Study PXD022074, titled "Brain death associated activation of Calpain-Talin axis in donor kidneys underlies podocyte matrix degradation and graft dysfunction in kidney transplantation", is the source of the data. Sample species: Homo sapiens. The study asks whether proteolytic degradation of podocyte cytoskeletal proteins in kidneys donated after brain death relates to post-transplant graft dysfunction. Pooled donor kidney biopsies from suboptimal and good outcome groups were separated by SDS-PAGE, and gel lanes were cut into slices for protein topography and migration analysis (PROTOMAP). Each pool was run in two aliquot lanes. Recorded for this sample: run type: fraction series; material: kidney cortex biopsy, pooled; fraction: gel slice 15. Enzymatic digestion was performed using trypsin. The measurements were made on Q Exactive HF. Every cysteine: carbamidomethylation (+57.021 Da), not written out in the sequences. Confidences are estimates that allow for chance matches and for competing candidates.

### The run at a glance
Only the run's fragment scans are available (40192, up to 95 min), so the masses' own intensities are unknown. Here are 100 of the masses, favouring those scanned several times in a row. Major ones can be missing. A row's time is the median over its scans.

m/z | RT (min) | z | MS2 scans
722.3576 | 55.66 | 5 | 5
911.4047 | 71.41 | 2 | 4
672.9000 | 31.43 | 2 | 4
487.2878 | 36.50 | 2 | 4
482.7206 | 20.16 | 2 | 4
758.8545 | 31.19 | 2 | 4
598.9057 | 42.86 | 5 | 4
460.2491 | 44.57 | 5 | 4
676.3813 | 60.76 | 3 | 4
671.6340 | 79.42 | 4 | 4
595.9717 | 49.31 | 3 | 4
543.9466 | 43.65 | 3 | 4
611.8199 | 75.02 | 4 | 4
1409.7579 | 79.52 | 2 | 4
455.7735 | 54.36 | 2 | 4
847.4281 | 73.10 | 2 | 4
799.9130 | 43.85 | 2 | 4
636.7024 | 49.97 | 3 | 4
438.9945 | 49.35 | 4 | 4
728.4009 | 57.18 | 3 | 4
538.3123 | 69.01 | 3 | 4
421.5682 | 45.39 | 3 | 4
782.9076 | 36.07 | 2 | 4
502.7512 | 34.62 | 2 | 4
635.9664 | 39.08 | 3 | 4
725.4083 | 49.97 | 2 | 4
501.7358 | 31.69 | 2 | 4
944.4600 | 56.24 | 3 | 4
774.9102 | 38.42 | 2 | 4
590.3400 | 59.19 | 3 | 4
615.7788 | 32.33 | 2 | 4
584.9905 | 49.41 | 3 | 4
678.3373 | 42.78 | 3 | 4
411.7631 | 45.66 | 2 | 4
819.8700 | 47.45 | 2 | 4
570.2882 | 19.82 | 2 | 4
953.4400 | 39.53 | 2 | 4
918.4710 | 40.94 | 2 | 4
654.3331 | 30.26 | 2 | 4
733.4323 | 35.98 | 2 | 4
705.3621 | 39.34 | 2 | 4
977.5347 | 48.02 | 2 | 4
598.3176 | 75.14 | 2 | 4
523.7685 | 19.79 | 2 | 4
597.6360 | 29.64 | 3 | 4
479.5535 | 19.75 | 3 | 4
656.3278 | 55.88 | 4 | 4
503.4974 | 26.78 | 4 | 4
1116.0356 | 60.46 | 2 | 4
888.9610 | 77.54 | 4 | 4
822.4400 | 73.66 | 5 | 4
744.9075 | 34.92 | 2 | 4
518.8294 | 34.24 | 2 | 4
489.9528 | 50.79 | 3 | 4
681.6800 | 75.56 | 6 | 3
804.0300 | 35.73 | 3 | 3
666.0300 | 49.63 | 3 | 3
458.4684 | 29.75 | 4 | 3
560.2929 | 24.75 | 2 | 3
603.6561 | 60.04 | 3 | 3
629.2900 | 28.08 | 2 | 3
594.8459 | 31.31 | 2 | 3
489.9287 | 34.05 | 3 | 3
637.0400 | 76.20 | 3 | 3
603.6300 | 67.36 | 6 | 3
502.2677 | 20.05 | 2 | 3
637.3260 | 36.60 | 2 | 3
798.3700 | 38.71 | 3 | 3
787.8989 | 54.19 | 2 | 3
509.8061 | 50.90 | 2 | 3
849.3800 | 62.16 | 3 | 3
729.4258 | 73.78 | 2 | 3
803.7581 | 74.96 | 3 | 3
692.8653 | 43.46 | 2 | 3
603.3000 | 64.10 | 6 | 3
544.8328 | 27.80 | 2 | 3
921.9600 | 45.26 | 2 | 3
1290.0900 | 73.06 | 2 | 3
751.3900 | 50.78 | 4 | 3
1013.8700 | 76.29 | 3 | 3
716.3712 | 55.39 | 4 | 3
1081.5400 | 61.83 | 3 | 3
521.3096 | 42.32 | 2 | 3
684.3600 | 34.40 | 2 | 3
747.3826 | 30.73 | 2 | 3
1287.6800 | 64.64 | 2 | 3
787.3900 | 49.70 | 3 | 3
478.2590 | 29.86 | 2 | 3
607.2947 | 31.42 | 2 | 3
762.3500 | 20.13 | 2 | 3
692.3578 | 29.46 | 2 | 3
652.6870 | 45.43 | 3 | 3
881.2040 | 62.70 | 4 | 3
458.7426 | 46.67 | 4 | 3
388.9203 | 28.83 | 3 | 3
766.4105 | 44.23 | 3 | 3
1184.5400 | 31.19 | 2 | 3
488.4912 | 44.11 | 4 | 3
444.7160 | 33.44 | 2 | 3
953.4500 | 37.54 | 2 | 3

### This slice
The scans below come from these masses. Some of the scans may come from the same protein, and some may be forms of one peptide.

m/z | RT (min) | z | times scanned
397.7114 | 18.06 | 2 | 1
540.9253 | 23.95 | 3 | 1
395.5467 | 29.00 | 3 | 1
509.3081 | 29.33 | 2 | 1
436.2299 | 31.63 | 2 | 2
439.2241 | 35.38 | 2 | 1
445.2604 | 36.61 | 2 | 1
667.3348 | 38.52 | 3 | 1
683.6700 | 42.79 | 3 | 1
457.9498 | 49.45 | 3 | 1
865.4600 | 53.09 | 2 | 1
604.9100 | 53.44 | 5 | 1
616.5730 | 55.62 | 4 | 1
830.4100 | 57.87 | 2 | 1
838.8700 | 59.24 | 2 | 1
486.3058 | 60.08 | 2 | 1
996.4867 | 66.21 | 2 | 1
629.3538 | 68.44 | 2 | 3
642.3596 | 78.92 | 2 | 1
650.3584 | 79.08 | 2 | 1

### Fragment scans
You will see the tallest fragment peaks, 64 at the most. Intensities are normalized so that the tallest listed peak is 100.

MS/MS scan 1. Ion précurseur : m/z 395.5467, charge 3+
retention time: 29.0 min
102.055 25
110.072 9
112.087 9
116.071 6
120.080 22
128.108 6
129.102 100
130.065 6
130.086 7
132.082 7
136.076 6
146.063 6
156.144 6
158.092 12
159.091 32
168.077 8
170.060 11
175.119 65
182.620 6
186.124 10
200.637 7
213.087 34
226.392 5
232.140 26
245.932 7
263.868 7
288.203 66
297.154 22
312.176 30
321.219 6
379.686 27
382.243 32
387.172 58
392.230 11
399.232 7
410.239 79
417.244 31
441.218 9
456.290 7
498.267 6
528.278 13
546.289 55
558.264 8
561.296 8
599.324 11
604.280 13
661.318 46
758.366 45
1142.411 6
Candidate: QGKIPDEELR [99%]
Fragment annotation: 102.055 (imm. E) | 112.087 (imm. R-17) | 158.092 (a2) | 168.077 (b2-18) | 175.119 (y1) | 186.124 (internal-GK) | 213.087 (internal-PD) | 288.203 (y2) | 297.154 (b3-17) | 379.686 (y6^2) | 399.232 (y3-18) | 410.239 (b4-17) | 417.244 (y3) | 528.278 (y4-18) | 546.289 (y4) | 661.318 (y5) | 758.366 (y6)

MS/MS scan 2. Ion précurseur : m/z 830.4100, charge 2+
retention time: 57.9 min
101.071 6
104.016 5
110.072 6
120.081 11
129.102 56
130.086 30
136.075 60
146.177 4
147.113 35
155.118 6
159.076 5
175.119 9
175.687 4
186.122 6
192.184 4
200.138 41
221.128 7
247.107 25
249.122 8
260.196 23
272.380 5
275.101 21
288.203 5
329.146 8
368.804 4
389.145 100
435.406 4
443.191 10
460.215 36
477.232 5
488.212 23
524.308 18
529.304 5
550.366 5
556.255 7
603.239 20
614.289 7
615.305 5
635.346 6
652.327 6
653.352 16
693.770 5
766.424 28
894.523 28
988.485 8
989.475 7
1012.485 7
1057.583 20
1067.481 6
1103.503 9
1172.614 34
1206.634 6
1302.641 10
Candidate: [-17.0265]-QYNVDYKLETYLK [90%]
Fragment annotation: 101.071 (imm. Q) | 129.102 (y1-18) | 130.086 (y1-17) | 136.075 (imm. Y) | 147.113 (y1) | 247.107 (a2) | 260.196 (y2) | 275.101 (b2) | 329.146 (internal-NVD) | 389.145 (b3) | 460.215 (a4) | 488.212 (b4) | 524.308 (y4) | 529.304 (y8^2) | 603.239 (b5) | 635.346 (y5-18) | 653.352 (y5) | 766.424 (y6) | 894.523 (y7) | 989.475 (b8-18) | 1057.583 (y8) | 1172.614 (y9)

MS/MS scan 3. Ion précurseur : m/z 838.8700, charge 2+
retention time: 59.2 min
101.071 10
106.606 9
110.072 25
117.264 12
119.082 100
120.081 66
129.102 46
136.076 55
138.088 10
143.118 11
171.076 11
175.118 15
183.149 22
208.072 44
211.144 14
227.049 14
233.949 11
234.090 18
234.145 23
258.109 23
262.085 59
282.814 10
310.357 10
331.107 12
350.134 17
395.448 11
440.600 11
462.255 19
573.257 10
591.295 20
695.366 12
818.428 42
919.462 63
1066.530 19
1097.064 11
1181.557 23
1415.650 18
Candidate: unassigned

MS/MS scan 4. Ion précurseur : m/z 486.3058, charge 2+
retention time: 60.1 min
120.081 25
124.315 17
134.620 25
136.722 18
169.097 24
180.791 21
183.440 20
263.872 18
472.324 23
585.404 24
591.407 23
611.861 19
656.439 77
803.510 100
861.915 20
Candidate: APFALLALR [99%]
Fragment annotation: 120.081 (imm. F) | 169.097 (b2) | 472.324 (y4) | 585.404 (y5) | 656.439 (y6) | 803.510 (y7)

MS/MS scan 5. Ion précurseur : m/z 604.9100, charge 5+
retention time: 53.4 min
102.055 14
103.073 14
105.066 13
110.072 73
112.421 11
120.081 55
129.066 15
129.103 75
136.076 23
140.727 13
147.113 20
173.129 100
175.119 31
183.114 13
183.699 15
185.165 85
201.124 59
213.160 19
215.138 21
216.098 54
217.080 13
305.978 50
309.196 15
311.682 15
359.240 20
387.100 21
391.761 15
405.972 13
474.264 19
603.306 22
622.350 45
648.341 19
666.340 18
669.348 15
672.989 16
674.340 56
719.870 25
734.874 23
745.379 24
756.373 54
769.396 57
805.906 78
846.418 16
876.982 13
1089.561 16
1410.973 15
Candidate: VLECDIIKNYGFVHIEDKTAAEDAIR with an M+1 precursor [75%]; alternatively VLECDIIKN[+0.9840]YGFVHIEDKTAAEDAIR [15%]
The 1 Da shift has two readings: isotope or deamidation.
Fragment annotation (best match): 102.055 (imm. E) | 110.072 (imm. H) | 120.081 (imm. F) | 136.076 (imm. Y) | 175.119 (y1) | 185.165 (a2) | 213.160 (b2) | 359.240 (y3) | 474.264 (y4) | 603.306 (y5) | 666.340 (y12^2) | 674.340 (y6) | 734.874 (y13^2) | 745.379 (y7) | 846.418 (y8) | 1089.561 (y10)

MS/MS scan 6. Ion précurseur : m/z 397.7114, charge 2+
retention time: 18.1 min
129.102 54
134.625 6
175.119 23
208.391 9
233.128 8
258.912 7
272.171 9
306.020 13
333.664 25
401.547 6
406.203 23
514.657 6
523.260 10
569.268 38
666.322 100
Candidate: KPYGSSR [99%]
Fragment annotation: 175.119 (y1) | 333.664 (y6^2) | 406.203 (y4) | 569.268 (y5) | 666.322 (y6)

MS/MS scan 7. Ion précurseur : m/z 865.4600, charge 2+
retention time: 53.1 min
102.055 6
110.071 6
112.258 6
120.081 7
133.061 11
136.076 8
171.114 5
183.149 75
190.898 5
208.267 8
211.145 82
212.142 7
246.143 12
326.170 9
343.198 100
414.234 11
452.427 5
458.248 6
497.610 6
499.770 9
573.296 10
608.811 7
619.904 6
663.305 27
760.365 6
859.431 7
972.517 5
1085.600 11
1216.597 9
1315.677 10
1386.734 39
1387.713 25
Candidate: TGSEGTVVQLLANHFR with an M+1 precursor [50%]
Fragment annotation: 102.055 (imm. E) | 110.071 (imm. H) | 120.081 (imm. F) | 573.296 (y4) | 859.431 (b9) | 972.517 (b10) | 1085.600 (b11)

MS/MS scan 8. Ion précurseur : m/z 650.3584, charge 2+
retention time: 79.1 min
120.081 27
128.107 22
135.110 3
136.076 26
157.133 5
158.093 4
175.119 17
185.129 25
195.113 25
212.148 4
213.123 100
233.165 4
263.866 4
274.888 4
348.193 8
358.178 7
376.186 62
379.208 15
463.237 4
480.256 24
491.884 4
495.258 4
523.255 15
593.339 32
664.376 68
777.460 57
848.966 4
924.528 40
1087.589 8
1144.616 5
Candidate: [+42.0106]-LGYFLALTGFR [90%]
Fragment annotation: 120.081 (imm. F) | 128.107 (a1) | 136.076 (imm. Y) | 158.093 (y1-17) | 175.119 (y1) | 185.129 (a2) | 195.113 (b2-18) | 213.123 (b2) | 348.193 (a3) | 358.178 (b3-18) | 376.186 (b3) | 379.208 (y3) | 480.256 (y4) | 495.258 (a4) | 523.255 (b4) | 593.339 (y5) | 664.376 (y6) | 777.460 (y7) | 924.528 (y8) | 1087.589 (y9) | 1144.616 (y10)

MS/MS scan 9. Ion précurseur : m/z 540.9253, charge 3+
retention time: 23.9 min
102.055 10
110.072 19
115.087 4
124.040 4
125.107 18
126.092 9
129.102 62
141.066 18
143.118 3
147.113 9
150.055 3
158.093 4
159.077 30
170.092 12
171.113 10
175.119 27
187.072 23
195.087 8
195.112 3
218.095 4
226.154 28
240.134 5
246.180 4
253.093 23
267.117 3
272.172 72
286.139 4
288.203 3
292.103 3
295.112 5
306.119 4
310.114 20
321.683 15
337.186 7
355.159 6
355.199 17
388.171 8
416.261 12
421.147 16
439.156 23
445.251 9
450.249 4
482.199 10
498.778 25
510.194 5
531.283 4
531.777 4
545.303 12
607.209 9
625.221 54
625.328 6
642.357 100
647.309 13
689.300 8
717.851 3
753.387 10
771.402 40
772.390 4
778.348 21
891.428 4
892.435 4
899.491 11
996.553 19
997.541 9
Candidate: GEEGHDPKEPEQLR [99%]
Fragment annotation: 102.055 (imm. E) | 110.072 (imm. H) | 158.093 (y1-17) | 159.077 (a2) | 175.119 (y1) | 187.072 (b2) | 195.087 (internal-GH) | 226.154 (internal-PK) | 253.093 (internal-HD) | 288.203 (y2) | 310.114 (internal-GHD) | 321.683 (y5^2) | 337.186 (internal-PKE-18) | 355.159 (internal-PEQ) | 355.199 (internal-PKE) | 416.261 (y3) | 439.156 (internal-EGHD) | 450.249 (y7^2) | 482.199 (a5) | 498.778 (y8^2) | 510.194 (b5) | 545.303 (y4) | 607.209 (b6-18) | 625.221 (b6) | 625.328 (y5-17) | 642.357 (y5) | 717.851 (y12^2) | 753.387 (y6-18) | 771.402 (y6) | 899.491 (y7) | 996.553 (y8)

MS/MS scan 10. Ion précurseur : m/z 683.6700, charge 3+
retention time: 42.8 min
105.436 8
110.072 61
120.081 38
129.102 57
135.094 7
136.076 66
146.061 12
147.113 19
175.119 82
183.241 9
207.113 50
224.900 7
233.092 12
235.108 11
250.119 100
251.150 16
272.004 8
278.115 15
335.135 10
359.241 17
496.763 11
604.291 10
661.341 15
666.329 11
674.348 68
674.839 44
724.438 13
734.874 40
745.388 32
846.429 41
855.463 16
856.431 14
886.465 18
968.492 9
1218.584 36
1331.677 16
Candidate: NYGFVHIEDKTAAEDAIR [99%]
Fragment annotation: 110.072 (imm. H) | 120.081 (imm. F) | 136.076 (imm. Y) | 175.119 (y1) | 250.119 (a2) | 251.150 (internal-HI) | 278.115 (b2) | 335.135 (b3) | 359.241 (y3) | 674.348 (y6) | 734.874 (y13^2) | 745.388 (y7) | 846.429 (y8) | 886.465 (y16^2) | 1218.584 (y11) | 1331.677 (y12)

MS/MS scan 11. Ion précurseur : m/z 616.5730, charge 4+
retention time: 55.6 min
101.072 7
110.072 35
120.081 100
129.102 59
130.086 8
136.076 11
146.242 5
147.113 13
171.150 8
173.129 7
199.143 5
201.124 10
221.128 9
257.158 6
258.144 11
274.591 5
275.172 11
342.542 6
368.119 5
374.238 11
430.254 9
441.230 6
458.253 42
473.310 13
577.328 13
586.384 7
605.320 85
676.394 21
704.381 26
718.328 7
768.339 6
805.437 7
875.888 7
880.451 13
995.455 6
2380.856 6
Candidate: [+26.0157]-RGFAFVTFDDHDTVDKIVVQK [85%]
Fragment annotation: 101.072 (imm. Q) | 110.072 (imm. H) | 120.081 (imm. F) | 129.102 (y1-18) | 130.086 (y1-17) | 147.113 (y1) | 171.150 (internal-VV-28) | 173.129 (internal-VT-28) | 199.143 (internal-VV) | 201.124 (internal-VT) | 258.144 (y2-17) | 275.172 (y2) | 368.119 (internal-DDH) | 374.238 (y3) | 430.254 (a4) | 441.230 (b4-17) | 458.253 (b4) | 473.310 (y4) | 577.328 (a5) | 586.384 (y5) | 605.320 (b5) | 676.394 (a6) | 704.381 (b6) | 768.339 (b13^2) | 805.437 (b7) | 880.451 (y15^2)

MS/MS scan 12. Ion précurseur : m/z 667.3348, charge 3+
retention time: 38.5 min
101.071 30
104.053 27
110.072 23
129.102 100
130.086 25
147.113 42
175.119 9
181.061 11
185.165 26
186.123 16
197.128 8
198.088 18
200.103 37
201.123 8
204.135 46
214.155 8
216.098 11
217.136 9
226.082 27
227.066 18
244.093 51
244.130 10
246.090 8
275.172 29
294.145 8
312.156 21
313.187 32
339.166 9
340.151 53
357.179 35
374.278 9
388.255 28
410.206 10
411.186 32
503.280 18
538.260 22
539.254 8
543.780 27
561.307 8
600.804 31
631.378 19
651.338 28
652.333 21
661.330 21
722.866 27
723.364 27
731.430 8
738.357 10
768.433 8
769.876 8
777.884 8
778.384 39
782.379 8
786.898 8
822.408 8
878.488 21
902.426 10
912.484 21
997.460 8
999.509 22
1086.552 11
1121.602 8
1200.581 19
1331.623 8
Candidate: QDLAQLMNSSGSHKDLAGK [99%]
Fragment annotation: 101.071 (a1) | 104.053 (imm. M) | 110.072 (imm. H) | 129.102 (y1-18) | 130.086 (y1-17) | 147.113 (y1) | 186.123 (y2-18) | 200.103 (internal-AQ) | 204.135 (y2) | 216.098 (a2) | 226.082 (b2-18) | 227.066 (b2-17) | 244.093 (b2) | 244.130 (internal-KD) | 246.090 (internal-MN) | 275.172 (y3) | 313.187 (internal-LAQ) | 339.166 (b3-18) | 340.151 (b3-17) | 357.179 (b3) | 388.255 (y4) | 410.206 (b4-18) | 411.186 (b4-17) | 503.280 (y5) | 538.260 (b5-18) | 539.254 (b5-17) | 543.780 (y11^2) | 600.804 (y12^2) | 631.378 (y6) | 651.338 (b6-18) | 652.333 (b6-17) | 661.330 (parent-18^3) | 722.866 (y14^2) | 723.364 (y14^2+i) | 768.433 (y7) | 777.884 (y15-18^2) | 778.384 (y15-17^2) | 782.379 (b7-18) | 786.898 (y15^2) | 822.408 (y16^2) | 912.484 (y9) | 999.509 (y10) | 1086.552 (y11) | 1200.581 (y12) | 1331.623 (y13)

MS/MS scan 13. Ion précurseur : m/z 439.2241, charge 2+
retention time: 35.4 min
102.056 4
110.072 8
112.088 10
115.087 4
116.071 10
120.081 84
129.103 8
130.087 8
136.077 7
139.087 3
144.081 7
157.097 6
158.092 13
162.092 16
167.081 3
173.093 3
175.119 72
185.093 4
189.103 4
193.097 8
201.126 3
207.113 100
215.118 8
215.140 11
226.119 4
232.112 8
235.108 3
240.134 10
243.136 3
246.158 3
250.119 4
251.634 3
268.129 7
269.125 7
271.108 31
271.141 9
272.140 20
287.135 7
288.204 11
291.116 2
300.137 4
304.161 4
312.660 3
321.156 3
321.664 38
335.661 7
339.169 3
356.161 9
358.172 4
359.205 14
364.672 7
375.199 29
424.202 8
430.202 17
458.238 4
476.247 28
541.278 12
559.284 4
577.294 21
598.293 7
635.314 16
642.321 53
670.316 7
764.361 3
Candidate: LEFEPSR [85%]
Fragment annotation: 102.056 (imm. E) | 112.088 (imm. R-17) | 120.081 (imm. F) | 158.092 (y1-17) | 175.119 (y1) | 215.140 (a2) | 243.136 (b2) | 359.205 (y3) | 598.293 (b5-18) | 635.314 (y5) | 764.361 (y6)

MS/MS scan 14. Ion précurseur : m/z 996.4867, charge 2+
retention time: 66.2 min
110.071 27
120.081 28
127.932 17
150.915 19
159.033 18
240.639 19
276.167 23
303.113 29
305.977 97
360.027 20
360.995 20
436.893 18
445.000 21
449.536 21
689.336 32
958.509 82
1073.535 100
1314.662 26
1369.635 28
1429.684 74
Candidate: MNGFIDQIDGIVHFETR [90%]
Fragment annotation: 110.071 (imm. H) | 120.081 (imm. F) | 276.167 (y2) | 303.113 (b3) | 689.336 (y5) | 958.509 (y8) | 1073.535 (y9) | 1314.662 (y11)

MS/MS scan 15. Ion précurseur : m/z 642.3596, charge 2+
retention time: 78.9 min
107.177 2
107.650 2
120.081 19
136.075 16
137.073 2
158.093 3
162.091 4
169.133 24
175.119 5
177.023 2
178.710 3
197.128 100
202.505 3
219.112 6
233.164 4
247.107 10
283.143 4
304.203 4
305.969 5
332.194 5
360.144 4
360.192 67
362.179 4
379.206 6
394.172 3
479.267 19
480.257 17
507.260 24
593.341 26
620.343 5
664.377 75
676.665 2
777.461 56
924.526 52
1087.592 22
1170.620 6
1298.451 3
Compared with scan 8, the neutral mass is about 16.00 Da lighter. The peaks in common include that scan's y1, y3, y4, y5, y6, y7, y8 and y9. Shifted by that mass: that scan's b2 to 197.128, b3 to 360.192, b4 to 507.260.
Candidate: [+26.0157]-LGYFLALTGFR [80%]
Fragment annotation: 120.081 (imm. F) | 136.075 (imm. Y) | 158.093 (y1-17) | 169.133 (a2) | 175.119 (y1) | 197.128 (b2) | 332.194 (a3) | 360.192 (b3) | 362.179 (y3-17) | 379.206 (y3) | 479.267 (a4) | 480.257 (y4) | 507.260 (b4) | 593.341 (y5) | 620.343 (b5) | 664.377 (y6) | 777.461 (y7) | 924.526 (y8) | 1087.592 (y9)

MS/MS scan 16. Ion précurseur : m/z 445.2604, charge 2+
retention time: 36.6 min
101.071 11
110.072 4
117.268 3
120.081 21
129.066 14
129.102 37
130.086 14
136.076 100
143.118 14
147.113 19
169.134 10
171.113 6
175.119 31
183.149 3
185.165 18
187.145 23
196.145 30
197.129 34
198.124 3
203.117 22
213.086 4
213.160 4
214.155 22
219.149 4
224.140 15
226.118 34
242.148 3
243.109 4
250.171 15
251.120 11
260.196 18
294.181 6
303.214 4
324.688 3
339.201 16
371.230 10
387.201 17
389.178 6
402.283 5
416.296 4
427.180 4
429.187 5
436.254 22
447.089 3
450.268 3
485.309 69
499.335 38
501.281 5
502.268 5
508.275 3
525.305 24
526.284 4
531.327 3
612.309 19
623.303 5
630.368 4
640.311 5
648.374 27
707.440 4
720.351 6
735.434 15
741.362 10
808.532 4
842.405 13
Candidate: QIYPQLK [95%]
Fragment annotation: 101.071 (a1) | 129.102 (y1-18) | 130.086 (y1-17) | 136.076 (imm. Y) | 147.113 (y1) | 198.124 (internal-PQ-28) | 214.155 (a2) | 224.140 (b2-18) | 226.118 (internal-PQ) | 242.148 (b2) | 260.196 (y2) | 324.688 (y5^2) | 339.201 (internal-PQL) | 371.230 (y3-17) | 387.201 (b3-18) | 436.254 (parent-18^2) | 485.309 (y4) | 502.268 (b4) | 612.309 (b5-18) | 648.374 (y5)
Likely co-fragmented peptide: KGPELPLVPVKR/3 at m/z 444.95, with 175.119 (y1) | 303.214 (y2) | 402.283 (y3) | 499.335 (y4) | 525.305 (b5) | 735.434 (b7)

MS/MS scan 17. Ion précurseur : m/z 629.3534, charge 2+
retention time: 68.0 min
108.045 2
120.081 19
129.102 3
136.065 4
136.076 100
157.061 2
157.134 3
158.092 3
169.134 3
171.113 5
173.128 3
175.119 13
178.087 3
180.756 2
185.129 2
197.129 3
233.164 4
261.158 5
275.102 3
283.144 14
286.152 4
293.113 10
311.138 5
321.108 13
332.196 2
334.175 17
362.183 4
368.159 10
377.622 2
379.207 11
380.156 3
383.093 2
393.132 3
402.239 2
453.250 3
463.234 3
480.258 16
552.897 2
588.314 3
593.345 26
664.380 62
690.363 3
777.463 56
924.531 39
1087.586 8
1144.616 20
Compared with scan 8, this peptide measures about 42.01 Da lighter. The peaks in common include scan 8's y3, y4, y5, y6, y7, y8, y9 and y10. Moved by the same mass: that scan's b2 to 171.113, b3 to 334.175.
Candidate: LGYFLALTGFR [99%]
Fragment annotation: 120.081 (imm. F) | 136.076 (imm. Y) | 157.134 (internal-LA-28) | 158.092 (y1-17) | 171.113 (b2) | 175.119 (y1) | 185.129 (internal-LA) | 233.164 (internal-FL-28) | 261.158 (internal-FL) | 283.144 (internal-YF-28) | 311.138 (internal-YF) | 332.196 (internal-FLA) | 334.175 (b3) | 362.183 (y3-17) | 368.159 (internal-GYF) | 379.207 (y3) | 463.234 (b4-18) | 480.258 (y4) | 593.345 (y5) | 664.380 (y6) | 777.463 (y7) | 924.531 (y8) | 1087.586 (y9) | 1144.616 (y10)

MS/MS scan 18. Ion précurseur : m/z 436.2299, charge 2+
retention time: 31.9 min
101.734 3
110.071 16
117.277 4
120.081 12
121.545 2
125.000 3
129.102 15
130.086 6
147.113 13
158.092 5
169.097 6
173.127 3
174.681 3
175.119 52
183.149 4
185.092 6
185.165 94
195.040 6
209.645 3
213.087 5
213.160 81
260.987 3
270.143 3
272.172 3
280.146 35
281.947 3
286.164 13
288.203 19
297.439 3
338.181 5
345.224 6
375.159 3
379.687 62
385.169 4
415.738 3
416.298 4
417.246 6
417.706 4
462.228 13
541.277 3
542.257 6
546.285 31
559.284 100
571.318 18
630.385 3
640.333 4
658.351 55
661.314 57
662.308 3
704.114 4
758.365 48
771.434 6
Against scan 1, this peptide measures about 313.17 Da lighter. The peaks in common include scan 1's y1, y2, y3, y4, y5, y6 and y6^2.
Candidate: IPDEELR [99%]
Fragment annotation: 158.092 (y1-17) | 175.119 (y1) | 183.149 (a2) | 288.203 (y2) | 379.687 (y6^2) | 417.246 (y3) | 546.285 (y4) | 661.314 (y5) | 758.365 (y6)
Likely co-fragmented peptide: VLSPEAVR/2 at m/z 435.76, with 213.160 (b2) | 345.224 (y3) | 571.318 (y5) | 658.351 (y6) | 771.434 (y7)

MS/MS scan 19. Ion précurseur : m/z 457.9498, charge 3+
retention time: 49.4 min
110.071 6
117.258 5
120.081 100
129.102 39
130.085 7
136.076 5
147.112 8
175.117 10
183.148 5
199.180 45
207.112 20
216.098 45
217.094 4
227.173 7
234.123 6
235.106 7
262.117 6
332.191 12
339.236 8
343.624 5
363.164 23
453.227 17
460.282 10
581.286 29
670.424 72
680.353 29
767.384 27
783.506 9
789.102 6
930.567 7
Candidate: LLTNFLPLKGQK [99%]
Fragment annotation: 120.081 (imm. F) | 129.102 (y1-18) | 130.085 (y1-17) | 147.112 (y1) | 199.180 (a2) | 216.098 (internal-TN) | 227.173 (b2) | 234.123 (internal-NF-28) | 262.117 (internal-NF) | 332.191 (y3) | 339.236 (internal-PLK) | 363.164 (internal-TNF) | 460.282 (y4) | 670.424 (y6) | 783.506 (y7) | 930.567 (y8)
Likely co-fragmented peptide: FSVQMFR/2 at m/z 457.73, with 175.117 (y1) | 235.106 (b2) | 453.227 (y3) | 581.286 (y4) | 680.353 (y5) | 767.384 (y6)

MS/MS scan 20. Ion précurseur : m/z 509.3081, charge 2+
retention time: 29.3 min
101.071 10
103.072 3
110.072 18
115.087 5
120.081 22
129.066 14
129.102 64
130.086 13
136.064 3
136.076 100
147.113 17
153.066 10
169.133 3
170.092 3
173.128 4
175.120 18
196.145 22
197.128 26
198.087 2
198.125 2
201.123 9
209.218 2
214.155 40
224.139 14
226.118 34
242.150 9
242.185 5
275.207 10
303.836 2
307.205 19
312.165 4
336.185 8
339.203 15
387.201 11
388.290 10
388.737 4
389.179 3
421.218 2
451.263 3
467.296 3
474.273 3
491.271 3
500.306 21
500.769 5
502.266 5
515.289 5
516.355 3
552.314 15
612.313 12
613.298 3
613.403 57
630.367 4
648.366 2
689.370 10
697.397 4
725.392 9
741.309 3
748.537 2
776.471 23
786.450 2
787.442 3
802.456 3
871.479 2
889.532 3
Compared with scan 16, this peptide measures about 128.10 Da heavier. The peaks in common include that scan's b2, b4 and y1. Moved by the same mass, divided by the ion's charge: scan 16's y2 to 388.290 (y3 here), y4 to 613.403 (y5 here), y5 to 776.471 (y6 here), y5^2 to 388.737 (y6^2 here).
Candidate: QIYPQLKK [99%]
Fragment annotation: 101.071 (a1) | 129.102 (y1-18) | 130.086 (y1-17) | 136.076 (imm. Y) | 147.113 (y1) | 198.125 (internal-PQ-28) | 214.155 (a2) | 224.139 (b2-18) | 226.118 (internal-PQ) | 242.150 (b2) | 242.185 (internal-LK) | 275.207 (y2) | 307.205 (y5^2) | 339.203 (internal-PQL) | 387.201 (b3-18) | 388.290 (y3) | 388.737 (y6^2) | 389.179 (internal-YPQ) | 467.296 (internal-PQLK) | 474.273 (a4) | 500.306 (parent-18^2) | 502.266 (b4) | 516.355 (y4) | 612.313 (b5-18) | 613.298 (b5-17) | 613.403 (y5) | 725.392 (b6-18) | 776.471 (y6)

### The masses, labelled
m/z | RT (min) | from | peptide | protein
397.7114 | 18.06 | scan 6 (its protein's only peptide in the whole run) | KPYGSSR | MTFR1 (rests on one peptide)
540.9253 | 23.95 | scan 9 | GEEGHDPKEPEQLR | HNRNPA3
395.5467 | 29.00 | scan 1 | QGKIPDEELR | SH3GL1 (or a close relative)
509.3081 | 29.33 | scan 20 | QIYPQLKK | HIBCH
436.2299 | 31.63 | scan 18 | IPDEELR | SH3GL1 (or a close relative)
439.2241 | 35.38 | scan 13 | LEFEPSR | FBXL8
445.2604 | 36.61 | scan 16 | QIYPQLK | HIBCH
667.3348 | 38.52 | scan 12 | QDLAQLMNSSGSHKDLAGK | COPS4
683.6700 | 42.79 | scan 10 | NYGFVHIEDKTAAEDAIR | RBM4 (or a close relative)
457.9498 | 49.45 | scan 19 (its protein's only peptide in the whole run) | LLTNFLPLKGQK | GTPBP10 (rests on one peptide)
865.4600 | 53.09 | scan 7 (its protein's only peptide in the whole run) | TGSEGTVVQLLANHFR with an M+1 precursor (uncertain) | PIWIL3, if the peptide is right (rests on one peptide)
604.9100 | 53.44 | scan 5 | VLECDIIKNYGFVHIEDKTAAEDAIR with an M+1 precursor (uncertain) | RBM4 (or a close relative)
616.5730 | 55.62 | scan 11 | [+26.0157]-RGFAFVTFDDHDTVDKIVVQK | HNRNPA3
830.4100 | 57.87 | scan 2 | [-17.0265]-QYNVDYKLETYLK | COPS4
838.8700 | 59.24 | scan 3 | no label | -
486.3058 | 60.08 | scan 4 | APFALLALR | FBXL8
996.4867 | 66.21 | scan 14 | MNGFIDQIDGIVHFETR | COPS4
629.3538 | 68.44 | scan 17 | LGYFLALTGFR | HIBCH
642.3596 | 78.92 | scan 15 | [+26.0157]-LGYFLALTGFR (uncertain) | HIBCH, if the peptide is right
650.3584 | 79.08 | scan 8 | [+42.0106]-LGYFLALTGFR | HIBCH

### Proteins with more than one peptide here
- Scans 1 and 18: 2 peptides of Endophilin-A2 (SH3GL1, Q99961). These scans cover residues 175-184 of its 368 residues. Each could also come from a close relative.
- Scans 2, 12 and 14: 3 peptides of COP9 signalosome complex subunit 4 (COPS4, Q9BT78). These scans cover residues 7-25, 138-150 and 348-364 of its 406 residues.
- Scans 4 and 13: 2 peptides of F-box/LRR-repeat protein 8 (FBXL8, Q96CD0). These scans cover residues 76-82 and 217-225 of its 374 residues.
- Scans 5 and 10: 2 peptides of RNA-binding protein 4 (RBM4, Q9BWF3). These scans cover residues 28-53 of its 364 residues. Each could also come from a close relative.
- Scans 8, 16, 17 and 20: 3 peptides of 3-hydroxyisobutyryl-CoA hydrolase, mitochondrial (HIBCH, Q6NVY1). These scans cover residues 67-74 and 191-201 of its 386 residues. Scan 15 may belong here too.
- Scans 9 and 11: 2 peptides of Heterogeneous nuclear ribonucleoprotein A3 (HNRNPA3, P51991). These scans cover residues 22-35 and 167-187 of its 378 residues.